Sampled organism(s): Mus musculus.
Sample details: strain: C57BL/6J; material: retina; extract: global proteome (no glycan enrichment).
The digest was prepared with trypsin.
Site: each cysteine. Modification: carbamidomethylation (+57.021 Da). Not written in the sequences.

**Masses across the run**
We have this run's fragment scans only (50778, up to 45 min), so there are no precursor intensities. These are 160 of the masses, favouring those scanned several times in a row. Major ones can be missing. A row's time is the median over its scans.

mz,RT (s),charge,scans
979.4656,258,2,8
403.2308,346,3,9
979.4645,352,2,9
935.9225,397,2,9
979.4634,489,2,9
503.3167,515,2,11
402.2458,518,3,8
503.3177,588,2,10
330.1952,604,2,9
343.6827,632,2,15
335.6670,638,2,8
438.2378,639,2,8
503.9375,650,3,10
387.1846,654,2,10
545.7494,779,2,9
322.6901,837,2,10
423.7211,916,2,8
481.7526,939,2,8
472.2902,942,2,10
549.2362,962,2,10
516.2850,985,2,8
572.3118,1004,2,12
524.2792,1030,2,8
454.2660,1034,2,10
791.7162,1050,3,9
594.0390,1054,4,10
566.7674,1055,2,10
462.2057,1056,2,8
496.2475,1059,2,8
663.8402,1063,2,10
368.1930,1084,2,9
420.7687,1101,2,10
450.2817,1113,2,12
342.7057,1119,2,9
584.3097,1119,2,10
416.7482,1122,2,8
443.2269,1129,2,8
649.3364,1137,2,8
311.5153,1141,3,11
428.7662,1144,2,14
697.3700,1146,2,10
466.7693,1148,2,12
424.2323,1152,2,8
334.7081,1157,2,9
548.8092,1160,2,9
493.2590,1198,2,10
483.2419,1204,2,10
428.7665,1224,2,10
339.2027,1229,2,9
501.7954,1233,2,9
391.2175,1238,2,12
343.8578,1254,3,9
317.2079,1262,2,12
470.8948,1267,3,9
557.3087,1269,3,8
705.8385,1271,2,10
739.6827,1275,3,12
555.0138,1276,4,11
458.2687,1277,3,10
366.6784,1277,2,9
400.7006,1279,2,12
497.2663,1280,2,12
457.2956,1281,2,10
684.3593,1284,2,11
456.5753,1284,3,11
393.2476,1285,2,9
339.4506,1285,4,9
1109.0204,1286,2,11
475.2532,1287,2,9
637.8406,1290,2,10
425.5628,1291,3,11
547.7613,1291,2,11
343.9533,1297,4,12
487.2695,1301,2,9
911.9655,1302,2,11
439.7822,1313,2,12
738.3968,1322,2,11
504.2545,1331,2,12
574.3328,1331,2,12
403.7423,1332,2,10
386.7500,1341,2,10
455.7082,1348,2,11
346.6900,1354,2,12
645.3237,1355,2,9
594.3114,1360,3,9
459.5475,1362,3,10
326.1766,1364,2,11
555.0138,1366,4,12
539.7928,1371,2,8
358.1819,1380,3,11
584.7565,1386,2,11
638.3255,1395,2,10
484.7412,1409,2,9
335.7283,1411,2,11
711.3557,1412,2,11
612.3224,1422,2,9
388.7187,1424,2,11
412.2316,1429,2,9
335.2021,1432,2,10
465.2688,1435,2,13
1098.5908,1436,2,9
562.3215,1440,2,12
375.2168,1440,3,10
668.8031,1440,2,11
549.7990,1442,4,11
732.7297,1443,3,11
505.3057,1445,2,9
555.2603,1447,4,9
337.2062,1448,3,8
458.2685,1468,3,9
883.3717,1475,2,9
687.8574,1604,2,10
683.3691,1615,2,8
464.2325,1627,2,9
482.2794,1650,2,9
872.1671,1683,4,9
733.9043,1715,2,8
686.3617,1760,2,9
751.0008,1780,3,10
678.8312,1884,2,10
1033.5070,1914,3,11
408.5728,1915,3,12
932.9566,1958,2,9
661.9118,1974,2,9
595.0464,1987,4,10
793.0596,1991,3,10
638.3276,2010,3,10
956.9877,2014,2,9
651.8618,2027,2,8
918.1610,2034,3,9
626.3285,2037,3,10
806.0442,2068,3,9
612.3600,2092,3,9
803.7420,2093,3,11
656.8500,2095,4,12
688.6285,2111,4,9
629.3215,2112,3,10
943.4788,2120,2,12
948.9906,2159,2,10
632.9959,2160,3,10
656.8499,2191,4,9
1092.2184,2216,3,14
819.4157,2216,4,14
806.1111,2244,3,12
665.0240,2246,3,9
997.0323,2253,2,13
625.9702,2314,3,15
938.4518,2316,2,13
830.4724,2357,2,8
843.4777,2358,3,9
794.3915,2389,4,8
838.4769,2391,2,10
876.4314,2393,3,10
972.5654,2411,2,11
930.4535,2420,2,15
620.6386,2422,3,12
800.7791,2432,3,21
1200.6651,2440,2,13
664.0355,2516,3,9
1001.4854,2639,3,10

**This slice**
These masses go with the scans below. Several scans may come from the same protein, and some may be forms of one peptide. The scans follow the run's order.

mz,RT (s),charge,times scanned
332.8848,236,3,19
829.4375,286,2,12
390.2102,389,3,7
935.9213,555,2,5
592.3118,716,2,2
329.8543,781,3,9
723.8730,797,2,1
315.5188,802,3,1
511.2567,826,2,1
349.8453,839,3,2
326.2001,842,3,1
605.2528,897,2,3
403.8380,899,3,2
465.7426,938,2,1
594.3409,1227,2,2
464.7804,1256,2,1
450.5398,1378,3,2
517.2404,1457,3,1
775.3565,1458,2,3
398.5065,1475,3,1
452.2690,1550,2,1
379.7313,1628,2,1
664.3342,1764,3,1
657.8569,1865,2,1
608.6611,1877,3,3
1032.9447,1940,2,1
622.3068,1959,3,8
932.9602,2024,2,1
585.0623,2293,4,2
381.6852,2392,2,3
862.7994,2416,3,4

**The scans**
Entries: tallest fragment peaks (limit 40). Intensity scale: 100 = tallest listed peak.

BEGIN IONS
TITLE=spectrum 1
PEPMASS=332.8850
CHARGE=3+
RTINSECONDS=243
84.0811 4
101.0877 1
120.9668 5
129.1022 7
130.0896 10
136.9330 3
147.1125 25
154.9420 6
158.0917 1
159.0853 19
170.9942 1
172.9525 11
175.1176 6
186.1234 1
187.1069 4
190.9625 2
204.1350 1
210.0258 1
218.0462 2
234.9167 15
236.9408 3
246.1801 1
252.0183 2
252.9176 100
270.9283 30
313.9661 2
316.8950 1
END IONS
Candidate sequences: no confident match

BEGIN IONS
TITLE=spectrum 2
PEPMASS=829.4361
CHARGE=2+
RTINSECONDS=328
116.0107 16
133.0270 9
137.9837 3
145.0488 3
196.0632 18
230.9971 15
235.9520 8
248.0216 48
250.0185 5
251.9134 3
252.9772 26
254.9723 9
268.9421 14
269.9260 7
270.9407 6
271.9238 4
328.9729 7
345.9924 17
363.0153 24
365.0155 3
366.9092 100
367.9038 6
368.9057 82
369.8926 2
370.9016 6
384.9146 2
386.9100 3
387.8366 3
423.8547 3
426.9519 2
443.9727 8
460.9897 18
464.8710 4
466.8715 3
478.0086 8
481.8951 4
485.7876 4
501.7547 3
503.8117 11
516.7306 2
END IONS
Candidate sequences: unidentified

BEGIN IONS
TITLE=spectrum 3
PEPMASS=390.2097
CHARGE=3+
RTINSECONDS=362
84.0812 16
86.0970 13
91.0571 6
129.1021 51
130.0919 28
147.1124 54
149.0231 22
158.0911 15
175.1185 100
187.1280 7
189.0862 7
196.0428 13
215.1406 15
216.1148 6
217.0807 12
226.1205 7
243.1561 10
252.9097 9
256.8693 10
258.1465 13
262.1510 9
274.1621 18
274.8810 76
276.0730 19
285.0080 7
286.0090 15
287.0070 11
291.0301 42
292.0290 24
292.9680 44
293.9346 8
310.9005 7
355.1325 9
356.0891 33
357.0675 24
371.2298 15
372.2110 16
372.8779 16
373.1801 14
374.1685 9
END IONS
Candidate sequences: unknown

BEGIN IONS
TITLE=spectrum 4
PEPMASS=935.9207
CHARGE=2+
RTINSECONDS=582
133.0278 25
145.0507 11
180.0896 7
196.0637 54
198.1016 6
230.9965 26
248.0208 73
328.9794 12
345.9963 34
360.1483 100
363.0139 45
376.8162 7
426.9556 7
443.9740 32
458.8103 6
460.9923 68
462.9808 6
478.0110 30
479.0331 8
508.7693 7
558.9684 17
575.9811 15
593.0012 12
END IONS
Candidate sequences: no reliable match

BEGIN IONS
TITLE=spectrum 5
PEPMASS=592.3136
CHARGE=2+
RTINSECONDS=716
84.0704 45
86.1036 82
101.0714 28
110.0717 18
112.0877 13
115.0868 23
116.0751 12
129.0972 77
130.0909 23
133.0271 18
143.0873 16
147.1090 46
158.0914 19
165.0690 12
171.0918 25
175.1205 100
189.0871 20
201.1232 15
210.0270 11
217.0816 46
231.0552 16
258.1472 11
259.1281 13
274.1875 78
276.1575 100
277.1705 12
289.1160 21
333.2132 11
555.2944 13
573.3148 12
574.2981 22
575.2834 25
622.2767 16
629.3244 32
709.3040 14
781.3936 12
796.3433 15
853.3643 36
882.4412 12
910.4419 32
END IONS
Candidate sequences:
#1 AAQQRPEEVR - very likely
Protein: Dipeptidyl peptidase 3 (Dpp3, Q99KK7)
Assigned peaks: 175.1205 is y1, 274.1875 is y2, 629.3244 is y5, 555.2944 is b5, 781.3936 is b7, 910.4419 is b8, 158.0914 is y1-17, 115.0868 is a2, 882.4412 is a8, 101.0714 is immonium Q, 112.0877 is immonium R-17

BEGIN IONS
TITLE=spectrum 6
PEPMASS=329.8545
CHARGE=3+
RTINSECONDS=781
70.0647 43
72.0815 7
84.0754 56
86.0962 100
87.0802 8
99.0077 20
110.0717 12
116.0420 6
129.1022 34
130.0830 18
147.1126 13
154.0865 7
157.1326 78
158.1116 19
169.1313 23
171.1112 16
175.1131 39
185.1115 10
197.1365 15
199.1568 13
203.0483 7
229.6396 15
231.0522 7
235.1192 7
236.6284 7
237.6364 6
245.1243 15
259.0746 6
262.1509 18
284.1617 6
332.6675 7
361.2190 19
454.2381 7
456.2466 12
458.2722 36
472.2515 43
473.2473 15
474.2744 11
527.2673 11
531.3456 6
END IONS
Candidate sequences:
#1 ILNDVSQAK - toss-up
Protein: Peroxisomal carnitine O-octanoyltransferase (Crot, Q9DC50), if the peptide is right
Assigned peaks: 147.1126 is y1, 456.2466 is b4, 129.1022 is y1-18, 72.0815 is immonium V, 86.0962 is immonium L/I

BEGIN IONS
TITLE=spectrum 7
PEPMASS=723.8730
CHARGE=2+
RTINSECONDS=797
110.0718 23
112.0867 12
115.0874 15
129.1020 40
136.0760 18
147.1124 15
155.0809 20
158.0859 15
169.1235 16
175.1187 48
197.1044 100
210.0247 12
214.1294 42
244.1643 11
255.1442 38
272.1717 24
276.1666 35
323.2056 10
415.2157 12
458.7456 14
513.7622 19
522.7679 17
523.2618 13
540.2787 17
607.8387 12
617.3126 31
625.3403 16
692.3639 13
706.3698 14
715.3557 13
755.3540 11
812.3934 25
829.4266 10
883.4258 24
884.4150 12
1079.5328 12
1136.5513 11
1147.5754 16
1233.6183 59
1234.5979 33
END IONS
Candidate sequences:
#1 GRPGPVAGHSQMPR - near certain
Protein: Protein transport protein Sec31A (Sec31a, Q3UPL0)
Assigned peaks: 175.1187 is y1, 272.1717 is y2, 755.3540 is y6, 812.3934 is y7, 883.4258 is y8, 1079.5328 is y10, 540.2787 is y10^2, 1136.5513 is y11, 1233.6183 is y12, 617.3126 is y12^2, 214.1294 is b2, 829.4266 is b9, 458.7456 is b10^2, 522.7679 is b11^2, 255.1442 is y2-17, 197.1044 is b2-17, 513.7622 is b11-18^2, 715.3557 is prec-17^2, 155.0809 is internal-PG, 110.0718 is immonium H, 112.0867 is immonium R-17

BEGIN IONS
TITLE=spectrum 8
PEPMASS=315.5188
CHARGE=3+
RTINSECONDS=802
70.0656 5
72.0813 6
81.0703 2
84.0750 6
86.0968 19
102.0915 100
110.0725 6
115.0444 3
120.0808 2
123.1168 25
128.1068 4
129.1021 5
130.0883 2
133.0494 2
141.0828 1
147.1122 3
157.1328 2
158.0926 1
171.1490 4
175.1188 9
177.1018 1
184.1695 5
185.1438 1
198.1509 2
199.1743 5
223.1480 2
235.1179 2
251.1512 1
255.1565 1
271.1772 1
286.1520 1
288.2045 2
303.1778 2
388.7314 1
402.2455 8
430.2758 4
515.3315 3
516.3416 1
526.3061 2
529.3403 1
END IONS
Candidate sequences:
#1 APHLTHLR - near certain
Protein: Acetyl-CoA acetyltransferase, cytosolic (Acat2, Q8CAY6)
Assigned peaks: 175.1188 is y1, 288.2045 is y2, 526.3061 is y4, 388.7314 is y6^2, 158.0926 is y1-17, 271.1772 is y2-17, 70.0656 is immonium P, 86.0968 is immonium L/I, 110.0725 is immonium H

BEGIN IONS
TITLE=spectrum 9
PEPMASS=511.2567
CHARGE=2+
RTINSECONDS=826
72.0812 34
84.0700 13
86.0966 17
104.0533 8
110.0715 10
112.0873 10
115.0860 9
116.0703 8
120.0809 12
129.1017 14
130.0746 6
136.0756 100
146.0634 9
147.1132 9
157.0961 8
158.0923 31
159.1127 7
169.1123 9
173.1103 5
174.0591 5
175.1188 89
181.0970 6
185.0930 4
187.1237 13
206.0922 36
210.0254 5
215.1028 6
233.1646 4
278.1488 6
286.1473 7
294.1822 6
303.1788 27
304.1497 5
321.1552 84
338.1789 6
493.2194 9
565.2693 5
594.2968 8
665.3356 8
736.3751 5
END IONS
Candidate sequences:
#1 SPTAAGFSQR - near certain
Protein: C-Jun-amino-terminal kinase-interacting protein 3 (Mapk8ip3, Q9ESN9)
Assigned peaks: 175.1188 is y1, 303.1788 is y2, 594.2968 is y5, 665.3356 is y6, 736.3751 is y7, 185.0930 is b2, 158.0923 is y1-17, 286.1473 is y2-17, 157.0961 is a2, 112.0873 is immonium R-17, 120.0809 is immonium F

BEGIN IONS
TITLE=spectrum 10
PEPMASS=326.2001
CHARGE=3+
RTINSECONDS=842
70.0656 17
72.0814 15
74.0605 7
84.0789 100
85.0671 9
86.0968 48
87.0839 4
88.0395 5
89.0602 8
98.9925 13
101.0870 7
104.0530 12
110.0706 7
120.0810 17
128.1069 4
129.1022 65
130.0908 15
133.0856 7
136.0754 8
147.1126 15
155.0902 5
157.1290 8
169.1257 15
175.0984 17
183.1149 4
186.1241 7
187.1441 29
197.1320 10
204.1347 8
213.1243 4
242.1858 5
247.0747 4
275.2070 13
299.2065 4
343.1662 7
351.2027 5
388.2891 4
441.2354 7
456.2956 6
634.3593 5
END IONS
Candidate sequences:
#1 KTLDMIKK - near certain
Protein: Endoplasmin (Hsp90b1, P08113)
Assigned peaks: 147.1126 is y1, 74.0605 is y1^2, 275.2070 is y2, 388.2891 is y3, 634.3593 is y5, 129.1022 is y1-18, 213.1243 is b2-17, 441.2354 is b4-17, 86.0968 is immonium L/I, 88.0395 is immonium D, 104.0530 is immonium M

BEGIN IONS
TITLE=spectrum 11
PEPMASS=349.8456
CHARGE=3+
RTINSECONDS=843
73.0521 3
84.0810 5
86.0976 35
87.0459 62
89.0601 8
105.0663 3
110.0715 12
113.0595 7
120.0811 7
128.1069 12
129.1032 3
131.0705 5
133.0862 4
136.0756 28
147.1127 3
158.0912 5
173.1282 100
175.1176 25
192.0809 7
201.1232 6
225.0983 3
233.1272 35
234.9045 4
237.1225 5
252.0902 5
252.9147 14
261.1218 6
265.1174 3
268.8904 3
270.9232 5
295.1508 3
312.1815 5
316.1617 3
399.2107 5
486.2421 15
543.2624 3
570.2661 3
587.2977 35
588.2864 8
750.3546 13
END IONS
Candidate sequences:
#1 SIPYTSSHR - near certain
Protein: Gamma-crystallin A (Cryga, P04345)
Assigned peaks: 175.1176 is y1, 312.1815 is y2, 399.2107 is y3, 486.2421 is y4, 587.2977 is y5, 750.3546 is y6, 201.1232 is b2, 158.0912 is y1-17, 295.1508 is y2-17, 570.2661 is y5-17, 173.1282 is a2, 225.0983 is internal-SH, 233.1272 is internal-PY-28, 237.1225 is internal-YT-28, 261.1218 is internal-PY, 265.1174 is internal-YT, 86.0976 is immonium L/I, 110.0715 is immonium H, 136.0756 is immonium Y

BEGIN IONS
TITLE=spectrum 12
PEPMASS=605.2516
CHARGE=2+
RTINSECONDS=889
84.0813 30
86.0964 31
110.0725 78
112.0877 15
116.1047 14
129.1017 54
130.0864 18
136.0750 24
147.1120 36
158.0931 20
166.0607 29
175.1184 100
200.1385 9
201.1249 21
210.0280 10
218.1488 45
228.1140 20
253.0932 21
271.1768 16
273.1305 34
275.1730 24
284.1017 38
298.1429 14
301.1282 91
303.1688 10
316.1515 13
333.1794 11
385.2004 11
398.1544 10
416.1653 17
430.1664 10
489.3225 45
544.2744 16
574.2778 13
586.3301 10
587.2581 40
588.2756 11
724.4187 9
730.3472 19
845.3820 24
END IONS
Candidate sequences:
#1 YHDWGAM[Oxidation]DAK - very likely
Protein: Gamma-crystallin A (Cryga, P04345)
Assigned peaks: 147.1120 is y1, 218.1488 is y2, 333.1794 is y3, 301.1282 is b2, 129.1017 is y1-18, 130.0864 is y1-17, 200.1385 is y2-18, 201.1249 is y2-17, 316.1515 is y3-17, 544.2744 is y6-64, 730.3472 is y7-64, 845.3820 is y8-64, 430.1664 is b7-18^2, 273.1305 is a2, 84.0813 is immonium K-17, 110.0725 is immonium H, 136.0750 is immonium Y

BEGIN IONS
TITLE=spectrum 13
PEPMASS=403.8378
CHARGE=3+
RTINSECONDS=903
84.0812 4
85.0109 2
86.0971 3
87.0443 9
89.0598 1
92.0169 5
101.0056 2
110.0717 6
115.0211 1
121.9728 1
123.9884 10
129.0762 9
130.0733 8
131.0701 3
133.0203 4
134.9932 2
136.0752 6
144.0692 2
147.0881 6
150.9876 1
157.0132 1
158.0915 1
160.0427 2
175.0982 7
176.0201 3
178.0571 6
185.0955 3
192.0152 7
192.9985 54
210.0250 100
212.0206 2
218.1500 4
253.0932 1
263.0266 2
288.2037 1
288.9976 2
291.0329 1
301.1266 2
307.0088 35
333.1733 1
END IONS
Same neutral mass as scan 12, at another charge and at about the same time. The peaks in common include scan 12's b2, y2 and y3.
Candidate sequences:
#1 YHDWGAM[Oxidation]DAK - very likely
Protein: Gamma-crystallin A (Cryga, P04345)
Assigned peaks: 218.1500 is y2, 333.1733 is y3, 301.1266 is b2, 84.0812 is immonium K-17, 110.0717 is immonium H, 136.0752 is immonium Y

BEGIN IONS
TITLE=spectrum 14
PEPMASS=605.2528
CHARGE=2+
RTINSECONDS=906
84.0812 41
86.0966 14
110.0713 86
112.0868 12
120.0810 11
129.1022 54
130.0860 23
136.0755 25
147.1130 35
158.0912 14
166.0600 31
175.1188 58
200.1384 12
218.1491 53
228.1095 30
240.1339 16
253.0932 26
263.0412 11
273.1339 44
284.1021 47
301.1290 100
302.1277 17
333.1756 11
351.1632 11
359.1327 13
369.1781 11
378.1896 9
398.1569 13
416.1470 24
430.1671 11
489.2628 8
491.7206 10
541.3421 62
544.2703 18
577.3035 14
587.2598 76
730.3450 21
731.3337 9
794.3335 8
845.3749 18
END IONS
The same neutral mass as scan 13, at another charge and at about the same time. Shared peaks include scan 13's b2, y2 and y3.
Candidate sequences:
#1 YHDWGAM[Oxidation]DAK - very likely
Protein: Gamma-crystallin A (Cryga, P04345)
Assigned peaks: 147.1130 is y1, 218.1491 is y2, 333.1756 is y3, 301.1290 is b2, 129.1022 is y1-18, 130.0860 is y1-17, 200.1384 is y2-18, 544.2703 is y6-64, 845.3749 is y8-64, 430.1671 is b7-18^2, 273.1339 is a2, 359.1327 is internal-DWG, 84.0812 is immonium K-17, 110.0713 is immonium H, 136.0755 is immonium Y

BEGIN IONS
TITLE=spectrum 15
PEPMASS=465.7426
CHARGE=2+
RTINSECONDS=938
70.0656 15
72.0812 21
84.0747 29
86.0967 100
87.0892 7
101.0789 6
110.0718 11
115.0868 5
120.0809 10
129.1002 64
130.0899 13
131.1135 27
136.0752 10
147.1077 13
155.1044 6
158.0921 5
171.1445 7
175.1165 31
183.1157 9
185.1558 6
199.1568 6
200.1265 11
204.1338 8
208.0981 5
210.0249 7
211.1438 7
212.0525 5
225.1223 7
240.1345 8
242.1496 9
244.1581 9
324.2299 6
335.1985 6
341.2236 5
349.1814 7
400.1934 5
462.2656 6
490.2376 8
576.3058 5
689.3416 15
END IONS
Candidate sequences:
#1 LQAQWER - very likely
Protein: Spectrin beta chain (Sptbn2, Q68FG2)
Assigned peaks: 175.1165 is y1, 490.2376 is y3, 689.3416 is y5, 242.1496 is b2, 158.0921 is y1-17, 400.1934 is y6-18^2, 225.1223 is b2-17, 86.0967 is immonium L/I

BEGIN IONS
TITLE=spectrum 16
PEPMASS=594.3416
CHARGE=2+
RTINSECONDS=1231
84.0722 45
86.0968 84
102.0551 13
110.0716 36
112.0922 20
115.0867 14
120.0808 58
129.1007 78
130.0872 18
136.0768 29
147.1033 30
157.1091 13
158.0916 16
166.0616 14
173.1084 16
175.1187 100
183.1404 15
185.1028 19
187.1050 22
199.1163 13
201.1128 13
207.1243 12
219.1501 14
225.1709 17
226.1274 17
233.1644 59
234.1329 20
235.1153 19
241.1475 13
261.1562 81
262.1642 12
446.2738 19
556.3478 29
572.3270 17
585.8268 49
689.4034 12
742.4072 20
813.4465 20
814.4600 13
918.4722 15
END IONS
Candidate sequences:
#1 RLTELEATVR - very likely
Protein: Dynactin subunit 2 (Dctn2, Q99KJ8)
Assigned peaks: 175.1187 is y1, 446.2738 is y4, 742.4072 is b6, 813.4465 is b7, 157.1091 is y1-18, 158.0916 is y1-17, 585.8268 is prec-17^2, 86.0968 is immonium L/I, 102.0551 is immonium E

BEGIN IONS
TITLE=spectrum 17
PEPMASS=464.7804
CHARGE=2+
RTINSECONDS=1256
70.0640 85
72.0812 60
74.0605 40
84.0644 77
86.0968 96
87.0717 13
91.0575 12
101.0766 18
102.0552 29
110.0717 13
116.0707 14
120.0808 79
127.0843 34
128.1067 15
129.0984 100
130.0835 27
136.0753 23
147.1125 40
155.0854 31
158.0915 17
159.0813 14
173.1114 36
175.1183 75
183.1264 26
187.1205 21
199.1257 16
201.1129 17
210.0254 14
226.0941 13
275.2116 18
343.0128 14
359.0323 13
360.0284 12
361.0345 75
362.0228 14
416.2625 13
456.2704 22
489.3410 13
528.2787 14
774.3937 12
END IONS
Candidate sequences: unassigned

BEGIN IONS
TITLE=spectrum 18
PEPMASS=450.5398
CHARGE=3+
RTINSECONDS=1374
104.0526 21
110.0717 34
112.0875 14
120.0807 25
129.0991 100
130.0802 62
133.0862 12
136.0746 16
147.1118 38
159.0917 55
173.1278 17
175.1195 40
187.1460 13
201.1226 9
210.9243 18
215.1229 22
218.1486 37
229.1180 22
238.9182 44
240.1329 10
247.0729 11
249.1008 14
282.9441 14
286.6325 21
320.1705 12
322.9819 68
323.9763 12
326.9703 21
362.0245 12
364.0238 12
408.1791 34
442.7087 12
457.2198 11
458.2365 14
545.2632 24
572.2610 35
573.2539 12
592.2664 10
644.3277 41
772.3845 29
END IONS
Candidate sequences:
#1 RYHDWGAMDAK - near certain
Protein: Gamma-crystallin A (Cryga, P04345)
Assigned peaks: 147.1118 is y1, 218.1486 is y2, 592.2664 is y6, 320.1705 is b2, 457.2198 is b3, 229.1180 is b3^2, 572.2610 is b4, 286.6325 is b4^2, 408.1791 is b6^2, 201.1226 is y2-17, 104.0526 is immonium M, 110.0717 is immonium H, 112.0875 is immonium R-17, 136.0746 is immonium Y, 159.0917 is immonium W

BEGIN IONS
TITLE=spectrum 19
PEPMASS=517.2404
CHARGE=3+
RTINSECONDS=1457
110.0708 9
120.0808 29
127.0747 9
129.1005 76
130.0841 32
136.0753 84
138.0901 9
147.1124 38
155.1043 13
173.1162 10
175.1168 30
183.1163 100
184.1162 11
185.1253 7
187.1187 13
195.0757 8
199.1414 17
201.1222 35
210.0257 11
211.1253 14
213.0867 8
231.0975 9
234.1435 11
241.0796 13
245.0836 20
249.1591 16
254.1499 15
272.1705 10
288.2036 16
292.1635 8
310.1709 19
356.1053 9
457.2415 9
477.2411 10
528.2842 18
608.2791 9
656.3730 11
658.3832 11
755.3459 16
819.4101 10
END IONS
Candidate sequences:
#1 EVEEDEYKAFYK - very likely
Protein: Endoplasmin (Hsp90b1, P08113)
Assigned peaks: 147.1124 is y1, 310.1709 is y2, 457.2415 is y3, 528.2842 is y4, 656.3730 is y5, 129.1005 is y1-18, 130.0841 is y1-17, 292.1635 is y2-18, 201.1222 is a2, 120.0808 is immonium F, 136.0753 is immonium Y

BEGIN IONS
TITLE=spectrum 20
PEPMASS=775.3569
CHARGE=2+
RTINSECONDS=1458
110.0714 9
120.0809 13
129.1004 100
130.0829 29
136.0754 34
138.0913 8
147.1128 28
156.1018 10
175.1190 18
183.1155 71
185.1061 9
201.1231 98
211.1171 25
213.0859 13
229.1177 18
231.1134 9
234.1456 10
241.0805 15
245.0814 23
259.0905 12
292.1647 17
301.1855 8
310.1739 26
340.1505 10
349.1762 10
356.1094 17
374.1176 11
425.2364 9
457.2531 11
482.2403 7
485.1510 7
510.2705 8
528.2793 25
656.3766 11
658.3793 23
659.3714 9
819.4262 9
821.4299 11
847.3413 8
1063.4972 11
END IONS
The same neutral mass as scan 19, in a different charge state and at about the same time. The peaks in common include that scan's y1, y2, y3, y4 and y5.
Candidate sequences:
#1 EVEEDEYKAFYK - near certain
Protein: Endoplasmin (Hsp90b1, P08113)
Assigned peaks: 147.1128 is y1, 310.1739 is y2, 457.2531 is y3, 528.2793 is y4, 656.3766 is y5, 819.4262 is y6, 1063.4972 is y8, 229.1177 is b2, 129.1004 is y1-18, 292.1647 is y2-18, 510.2705 is y4-18, 340.1505 is b3-18, 201.1231 is a2, 356.1094 is internal-EED-18, 374.1176 is internal-EED, 120.0809 is immonium F, 136.0754 is immonium Y

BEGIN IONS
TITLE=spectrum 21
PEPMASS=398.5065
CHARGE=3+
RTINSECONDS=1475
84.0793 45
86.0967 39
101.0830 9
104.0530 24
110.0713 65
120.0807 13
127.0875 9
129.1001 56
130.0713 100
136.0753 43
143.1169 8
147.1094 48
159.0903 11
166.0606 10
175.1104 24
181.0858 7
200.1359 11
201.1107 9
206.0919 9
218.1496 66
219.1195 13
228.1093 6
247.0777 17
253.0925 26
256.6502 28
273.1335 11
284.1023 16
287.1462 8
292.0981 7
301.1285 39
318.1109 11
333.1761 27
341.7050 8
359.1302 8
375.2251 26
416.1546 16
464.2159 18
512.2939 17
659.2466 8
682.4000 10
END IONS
Compared with scan 12, the neutral mass is about 15.99 Da lighter. The peaks in common include that scan's b2, y2 and y3.
Candidate sequences:
#1 YHDWGAMDAK - near certain
Protein: Gamma-crystallin A (Cryga, P04345)
Assigned peaks: 218.1496 is y2, 333.1761 is y3, 464.2159 is y4, 301.1285 is b2, 416.1546 is b3, 129.1001 is y1-18, 273.1335 is a2, 318.1109 is internal-AMD, 84.0793 is immonium K-17, 104.0530 is immonium M, 110.0713 is immonium H, 136.0753 is immonium Y, 159.0903 is immonium W

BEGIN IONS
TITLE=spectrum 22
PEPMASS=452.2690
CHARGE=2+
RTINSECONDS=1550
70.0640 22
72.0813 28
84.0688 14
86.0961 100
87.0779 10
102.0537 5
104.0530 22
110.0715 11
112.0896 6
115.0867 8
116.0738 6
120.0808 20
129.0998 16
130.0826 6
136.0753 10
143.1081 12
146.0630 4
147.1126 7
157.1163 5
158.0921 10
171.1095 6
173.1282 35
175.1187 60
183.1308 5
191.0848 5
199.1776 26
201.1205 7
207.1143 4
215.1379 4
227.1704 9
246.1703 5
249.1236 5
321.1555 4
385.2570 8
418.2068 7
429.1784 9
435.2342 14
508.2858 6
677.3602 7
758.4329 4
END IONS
Candidate sequences:
#1 ILLEPYR - very likely
Protein: Geranylgeranyl pyrophosphate synthase (Ggps1, Q9WTN0)
Assigned peaks: 175.1187 is y1, 435.2342 is y3, 677.3602 is y5, 158.0921 is y1-17, 321.1555 is y2-17, 418.2068 is y3-17, 199.1776 is a2, 70.0640 is immonium P, 86.0961 is immonium L/I, 102.0537 is immonium E, 136.0753 is immonium Y

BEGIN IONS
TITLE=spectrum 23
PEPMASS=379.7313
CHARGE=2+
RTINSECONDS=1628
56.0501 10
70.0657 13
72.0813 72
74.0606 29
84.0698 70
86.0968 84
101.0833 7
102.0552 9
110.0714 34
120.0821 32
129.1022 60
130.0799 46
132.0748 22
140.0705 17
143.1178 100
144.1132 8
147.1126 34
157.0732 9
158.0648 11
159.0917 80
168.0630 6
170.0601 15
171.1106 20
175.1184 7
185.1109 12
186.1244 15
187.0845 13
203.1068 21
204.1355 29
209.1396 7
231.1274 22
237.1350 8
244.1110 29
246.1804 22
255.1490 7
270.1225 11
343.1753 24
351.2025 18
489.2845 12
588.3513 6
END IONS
Candidate sequences:
#1 GLVGWVK - near certain
Protein: Acylphosphatase-2 (Acyp2, P56375)
Assigned peaks: 147.1126 is y1, 246.1804 is y2, 489.2845 is y4, 588.3513 is y5, 171.1106 is b2, 129.1022 is y1-18, 143.1178 is a2, 343.1753 is internal-VGW, 72.0813 is immonium V, 86.0968 is immonium L/I, 159.0917 is immonium W

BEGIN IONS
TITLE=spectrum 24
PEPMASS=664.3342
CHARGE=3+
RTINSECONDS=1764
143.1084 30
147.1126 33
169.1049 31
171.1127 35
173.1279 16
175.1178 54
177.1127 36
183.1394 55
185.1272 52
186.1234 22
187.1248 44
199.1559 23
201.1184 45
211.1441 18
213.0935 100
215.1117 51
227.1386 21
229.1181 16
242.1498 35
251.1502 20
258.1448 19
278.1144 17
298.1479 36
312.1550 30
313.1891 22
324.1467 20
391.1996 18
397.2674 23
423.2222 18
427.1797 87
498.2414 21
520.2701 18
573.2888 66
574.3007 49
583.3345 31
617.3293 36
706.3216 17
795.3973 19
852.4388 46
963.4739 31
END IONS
Candidate sequences:
#1 VDISAPDVDVQGPDWHLK - toss-up
Protein: AHNAK nucleoprotein (Ahnak, E9Q616), if the peptide is right
Assigned peaks: 147.1126 is y1, 583.3345 is y4, 852.4388 is y7, 963.4739 is y8-17

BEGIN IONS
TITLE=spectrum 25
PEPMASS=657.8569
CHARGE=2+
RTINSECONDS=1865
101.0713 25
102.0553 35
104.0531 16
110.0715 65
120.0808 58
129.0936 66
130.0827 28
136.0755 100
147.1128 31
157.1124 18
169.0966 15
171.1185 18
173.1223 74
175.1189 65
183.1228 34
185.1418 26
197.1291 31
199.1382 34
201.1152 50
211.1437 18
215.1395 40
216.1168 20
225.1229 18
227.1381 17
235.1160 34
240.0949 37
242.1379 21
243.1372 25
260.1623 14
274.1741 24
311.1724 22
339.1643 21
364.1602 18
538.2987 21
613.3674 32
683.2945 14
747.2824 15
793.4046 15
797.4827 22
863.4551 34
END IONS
Candidate sequences:
#1 [Gln->pyro-Glu]-QQVLPLDSIYR - near certain
Protein: Structural maintenance of chromosomes flexible hinge domain-containing protein 1 (Smchd1, Q6P5D8)
Assigned peaks: 175.1189 is y1, 538.2987 is y4, 863.4551 is y7, 240.0949 is b2, 339.1643 is b3, 311.1724 is a3, 101.0713 is immonium Q, 136.0755 is immonium Y

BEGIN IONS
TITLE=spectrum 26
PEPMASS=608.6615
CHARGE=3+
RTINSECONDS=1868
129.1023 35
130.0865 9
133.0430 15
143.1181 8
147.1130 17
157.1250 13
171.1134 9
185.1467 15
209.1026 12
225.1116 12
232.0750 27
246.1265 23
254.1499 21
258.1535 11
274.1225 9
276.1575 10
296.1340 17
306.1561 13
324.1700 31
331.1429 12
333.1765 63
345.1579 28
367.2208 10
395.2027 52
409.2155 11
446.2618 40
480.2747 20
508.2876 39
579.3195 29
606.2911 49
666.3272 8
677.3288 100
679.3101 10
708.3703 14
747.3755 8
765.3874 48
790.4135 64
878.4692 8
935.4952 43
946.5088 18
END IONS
Candidate sequences:
#1 VSHALAEGLGVIACIGEK - near certain
Protein: Triosephosphate isomerase (Tpi1, P17751)
Assigned peaks: 147.1130 is y1, 276.1575 is y2, 333.1765 is y3, 446.2618 is y4, 606.2911 is y5, 677.3288 is y6, 790.4135 is y7, 946.5088 is y9, 324.1700 is b3, 395.2027 is b4, 508.2876 is b5, 579.3195 is b6, 708.3703 is b7, 765.3874 is b8, 878.4692 is b9, 935.4952 is b10, 129.1023 is y1-18, 130.0865 is y1-17, 306.1561 is b3-18, 747.3755 is b8-18, 143.1181 is internal-GL-28, 171.1134 is internal-GL, 209.1026 is internal-HA, 232.0750 is internal-AC, 246.1265 is internal-CI-28, 274.1225 is internal-CI, 296.1340 is internal-SHA, 331.1429 is internal-CIG, 345.1579 is internal-IAC, 133.0430 is immonium C(cam)

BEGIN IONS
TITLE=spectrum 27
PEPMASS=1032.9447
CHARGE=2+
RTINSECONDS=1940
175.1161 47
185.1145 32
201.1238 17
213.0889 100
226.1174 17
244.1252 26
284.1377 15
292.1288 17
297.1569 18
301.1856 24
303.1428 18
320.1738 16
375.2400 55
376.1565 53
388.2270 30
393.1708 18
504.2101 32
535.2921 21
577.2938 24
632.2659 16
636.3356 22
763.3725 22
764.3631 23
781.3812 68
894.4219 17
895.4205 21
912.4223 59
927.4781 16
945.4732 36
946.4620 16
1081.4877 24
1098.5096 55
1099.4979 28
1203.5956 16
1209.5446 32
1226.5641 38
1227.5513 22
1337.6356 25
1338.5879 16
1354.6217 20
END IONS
Candidate sequences:
#1 GDYPDYQQWMGFSDSIR - near certain
Protein: Gamma-crystallin A (Cryga, P04345)
Assigned peaks: 175.1161 is y1, 375.2400 is y3, 577.2938 is y5, 781.3812 is y7, 912.4223 is y8, 1098.5096 is y9, 1226.5641 is y10, 1354.6217 is y11, 763.3725 is y7-18, 764.3631 is y7-17, 894.4219 is y8-18, 1081.4877 is y9-17, 1209.5446 is y10-17, 201.1238 is internal-SI, 213.0889 is internal-PD, 292.1288 is internal-YQ, 504.2101 is internal-PDYQ, 632.2659 is internal-PDYQQ

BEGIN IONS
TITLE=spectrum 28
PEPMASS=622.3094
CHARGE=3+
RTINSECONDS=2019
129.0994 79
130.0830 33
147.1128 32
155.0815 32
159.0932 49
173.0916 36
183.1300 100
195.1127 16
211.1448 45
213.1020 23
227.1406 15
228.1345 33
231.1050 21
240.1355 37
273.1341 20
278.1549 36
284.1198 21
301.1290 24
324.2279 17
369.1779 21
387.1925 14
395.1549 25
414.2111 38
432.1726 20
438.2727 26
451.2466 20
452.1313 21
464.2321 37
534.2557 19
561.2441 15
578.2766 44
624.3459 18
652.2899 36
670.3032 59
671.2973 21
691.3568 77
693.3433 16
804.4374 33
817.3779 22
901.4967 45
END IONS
Candidate sequences:
#1 EATEKEFEPLLNWMK - near certain
Protein: Endoplasmin (Hsp90b1, P08113)
Assigned peaks: 147.1128 is y1, 278.1549 is y2, 464.2321 is y3, 578.2766 is y4, 691.3568 is y5, 804.4374 is y6, 901.4967 is y7, 451.2466 is y7^2, 561.2441 is y4-17, 284.1198 is b3-18, 670.3032 is b6-18, 671.2973 is b6-17, 817.3779 is b7-18, 173.0916 is a2, 211.1448 is internal-PL, 228.1345 is internal-LN, 273.1341 is internal-NW-28, 301.1290 is internal-NW, 324.2279 is internal-PLL, 414.2111 is internal-LNW, 432.1726 is internal-NWM, 438.2727 is internal-PLLN, 534.2557 is internal-EKEF, 624.3459 is internal-PLLNW, 159.0932 is immonium W

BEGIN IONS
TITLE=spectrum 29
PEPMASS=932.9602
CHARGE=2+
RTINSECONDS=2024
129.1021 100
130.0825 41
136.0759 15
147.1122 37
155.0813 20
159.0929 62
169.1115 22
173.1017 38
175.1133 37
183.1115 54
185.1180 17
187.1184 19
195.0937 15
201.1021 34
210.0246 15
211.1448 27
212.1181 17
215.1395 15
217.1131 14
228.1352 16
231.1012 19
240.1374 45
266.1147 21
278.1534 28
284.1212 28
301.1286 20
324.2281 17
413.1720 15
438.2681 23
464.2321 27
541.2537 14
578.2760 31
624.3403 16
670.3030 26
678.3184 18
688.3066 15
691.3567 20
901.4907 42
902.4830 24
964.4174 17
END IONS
The same neutral mass as scan 28, at another charge and at about the same time. The peaks in common include that scan's y1, y2, y3, y4, y5 and y7.
Candidate sequences:
#1 EATEKEFEPLLNWMK - near certain
Protein: Endoplasmin (Hsp90b1, P08113)
Assigned peaks: 147.1122 is y1, 278.1534 is y2, 464.2321 is y3, 578.2760 is y4, 691.3567 is y5, 901.4907 is y7, 688.3066 is b6, 964.4174 is b8, 129.1021 is y1-18, 284.1212 is b3-18, 413.1720 is b4-18, 541.2537 is b5-18, 670.3030 is b6-18, 324.2281 is internal-PLL, 438.2681 is internal-PLLN, 159.0929 is immonium W

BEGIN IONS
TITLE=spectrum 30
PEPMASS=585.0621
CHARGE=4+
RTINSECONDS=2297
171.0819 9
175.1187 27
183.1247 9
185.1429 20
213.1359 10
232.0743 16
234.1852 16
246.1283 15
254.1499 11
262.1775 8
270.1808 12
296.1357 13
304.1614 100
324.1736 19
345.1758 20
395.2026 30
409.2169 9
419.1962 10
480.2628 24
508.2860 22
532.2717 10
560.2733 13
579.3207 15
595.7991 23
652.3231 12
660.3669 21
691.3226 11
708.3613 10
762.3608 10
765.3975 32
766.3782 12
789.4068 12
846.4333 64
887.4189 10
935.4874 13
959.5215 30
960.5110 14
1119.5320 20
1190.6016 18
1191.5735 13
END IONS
Against scan 26, the neutral mass is about 513.26 Da heavier. Shared peaks include scan 26's b4, b5, b6, b7, b8 and b10. Moved by the same mass: scan 26's y1 to 660.3669 (y5 here), y2 to 789.4068 (y6 here), y3 to 846.4333 (y7 here), y4 to 959.5215 (y8 here), y5 to 1119.5320 (y9 here).
Candidate sequences:
#1 VSHALAEGLGVIACIGEKLDER - near certain
Protein: Triosephosphate isomerase (Tpi1, P17751)
Assigned peaks: 175.1187 is y1, 304.1614 is y2, 419.1962 is y3, 532.2717 is y4, 660.3669 is y5, 789.4068 is y6, 846.4333 is y7, 959.5215 is y8, 480.2628 is y8^2, 1119.5320 is y9, 560.2733 is y9^2, 1190.6016 is y10, 595.7991 is y10^2, 395.2026 is b4, 508.2860 is b5, 579.3207 is b6, 708.3613 is b7, 765.3975 is b8, 935.4874 is b10, 232.0743 is internal-AC, 270.1808 is internal-LGV, 296.1357 is internal-SHA, 409.2169 is internal-SHAL

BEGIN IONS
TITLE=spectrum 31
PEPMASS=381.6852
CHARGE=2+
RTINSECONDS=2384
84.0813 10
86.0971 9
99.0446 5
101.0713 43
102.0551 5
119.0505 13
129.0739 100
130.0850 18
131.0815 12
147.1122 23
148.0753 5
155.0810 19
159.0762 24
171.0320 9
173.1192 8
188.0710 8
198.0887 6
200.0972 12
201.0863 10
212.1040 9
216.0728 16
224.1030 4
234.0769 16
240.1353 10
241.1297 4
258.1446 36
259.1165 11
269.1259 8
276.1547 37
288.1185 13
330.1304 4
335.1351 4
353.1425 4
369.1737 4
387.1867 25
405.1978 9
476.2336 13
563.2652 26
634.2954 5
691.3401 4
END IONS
Candidate sequences:
#1 QASAEEK - very likely
Protein: MAP7 domain-containing protein 3 (Map7d3, A2AEY4)
Assigned peaks: 147.1122 is y1, 276.1547 is y2, 405.1978 is y3, 476.2336 is y4, 563.2652 is y5, 130.0850 is y1-17, 258.1446 is y2-18, 387.1867 is y3-18, 269.1259 is b3-18, 101.0713 is a1, 131.0815 is internal-AS-28, 159.0762 is internal-AS, 201.0863 is internal-AE, 288.1185 is internal-SAE, 330.1304 is internal-AEE, 84.0813 is immonium K-17, 102.0551 is immonium E

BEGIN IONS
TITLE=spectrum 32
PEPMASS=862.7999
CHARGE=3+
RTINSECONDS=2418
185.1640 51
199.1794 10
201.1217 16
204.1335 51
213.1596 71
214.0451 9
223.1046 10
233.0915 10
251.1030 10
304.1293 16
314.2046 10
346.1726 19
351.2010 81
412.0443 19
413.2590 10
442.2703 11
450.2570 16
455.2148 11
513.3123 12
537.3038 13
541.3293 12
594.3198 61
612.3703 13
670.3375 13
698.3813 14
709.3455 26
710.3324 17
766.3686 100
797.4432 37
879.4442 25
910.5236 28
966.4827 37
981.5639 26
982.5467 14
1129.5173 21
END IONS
Candidate sequences:
#1 VLVTGAAGQIAYSLLYSIGN[Deamidated]GSVFGK - near certain
Protein: Malate dehydrogenase, cytoplasmic (Mdh1, P14152)
Assigned peaks: 204.1335 is y2, 351.2010 is y3, 537.3038 is y5, 594.3198 is y6, 709.3455 is y7, 766.3686 is y8, 879.4442 is y9, 966.4827 is y10, 213.1596 is b2, 541.3293 is b6, 612.3703 is b7, 797.4432 is b9, 910.5236 is b10, 981.5639 is b11, 346.1726 is y7-18^2, 185.1640 is a2, 201.1217 is internal-VT, 223.1046 is internal-YS-28, 233.0915 is internal-YS-18, 251.1030 is internal-YS, 314.2046 is internal-LVT

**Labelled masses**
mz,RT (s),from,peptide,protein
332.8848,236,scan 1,no label,-
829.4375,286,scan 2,no label,-
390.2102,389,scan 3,no label,-
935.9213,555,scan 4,no label,-
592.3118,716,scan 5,AAQQRPEEVR,Dpp3
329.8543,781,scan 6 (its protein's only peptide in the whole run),ILNDVSQAK (only a guess),"Crot, if the peptide is right (rests on one peptide)"
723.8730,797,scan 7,GRPGPVAGHSQMPR,Sec31a
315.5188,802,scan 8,APHLTHLR,Acat2
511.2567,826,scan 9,SPTAAGFSQR,Mapk8ip3
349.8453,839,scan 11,SIPYTSSHR,Cryga
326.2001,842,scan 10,KTLDMIKK,Hsp90b1
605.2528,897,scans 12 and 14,YHDWGAM[Oxidation]DAK,Cryga
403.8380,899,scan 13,YHDWGAM[Oxidation]DAK,Cryga
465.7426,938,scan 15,LQAQWER,Sptbn2
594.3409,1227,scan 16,RLTELEATVR,Dctn2
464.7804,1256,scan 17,no label,-
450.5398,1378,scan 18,RYHDWGAMDAK,Cryga
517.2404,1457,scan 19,EVEEDEYKAFYK,Hsp90b1
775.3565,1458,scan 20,EVEEDEYKAFYK,Hsp90b1
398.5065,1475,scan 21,YHDWGAMDAK,Cryga
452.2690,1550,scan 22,ILLEPYR,Ggps1
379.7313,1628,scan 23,GLVGWVK,Acyp2
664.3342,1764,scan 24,VDISAPDVDVQGPDWHLK (uncertain),"Ahnak, if the peptide is right"
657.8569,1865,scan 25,[Gln->pyro-Glu]-QQVLPLDSIYR,Smchd1
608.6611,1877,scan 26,VSHALAEGLGVIACIGEK,Tpi1
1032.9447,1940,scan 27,GDYPDYQQWMGFSDSIR,Cryga
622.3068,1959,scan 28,EATEKEFEPLLNWMK,Hsp90b1
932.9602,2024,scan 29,EATEKEFEPLLNWMK,Hsp90b1
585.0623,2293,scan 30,VSHALAEGLGVIACIGEKLDER,Tpi1
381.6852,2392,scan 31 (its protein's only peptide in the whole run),QASAEEK,Map7d3 (rests on one peptide)
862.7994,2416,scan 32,VLVTGAAGQIAYSLLYSIGN[Deamidated]GSVFGK,Mdh1

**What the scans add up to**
- Scans 10, 19, 20, 28 and 29: 3 peptides of Endoplasmin (Hsp90b1, P08113). These scans cover residues 349-360, 467-474 and 609-623 of its 802 residues.
- Scans 11, 12, 13, 14, 18, 21 and 27: 4 peptides of Gamma-crystallin A (Cryga, P04345). These scans cover residues 61-77, 81-89 and 153-163 of its 174 residues.
- Scans 26 and 30: 2 peptides of Triosephosphate isomerase (Tpi1, P17751). These scans cover residues 114-135 of its 249 residues.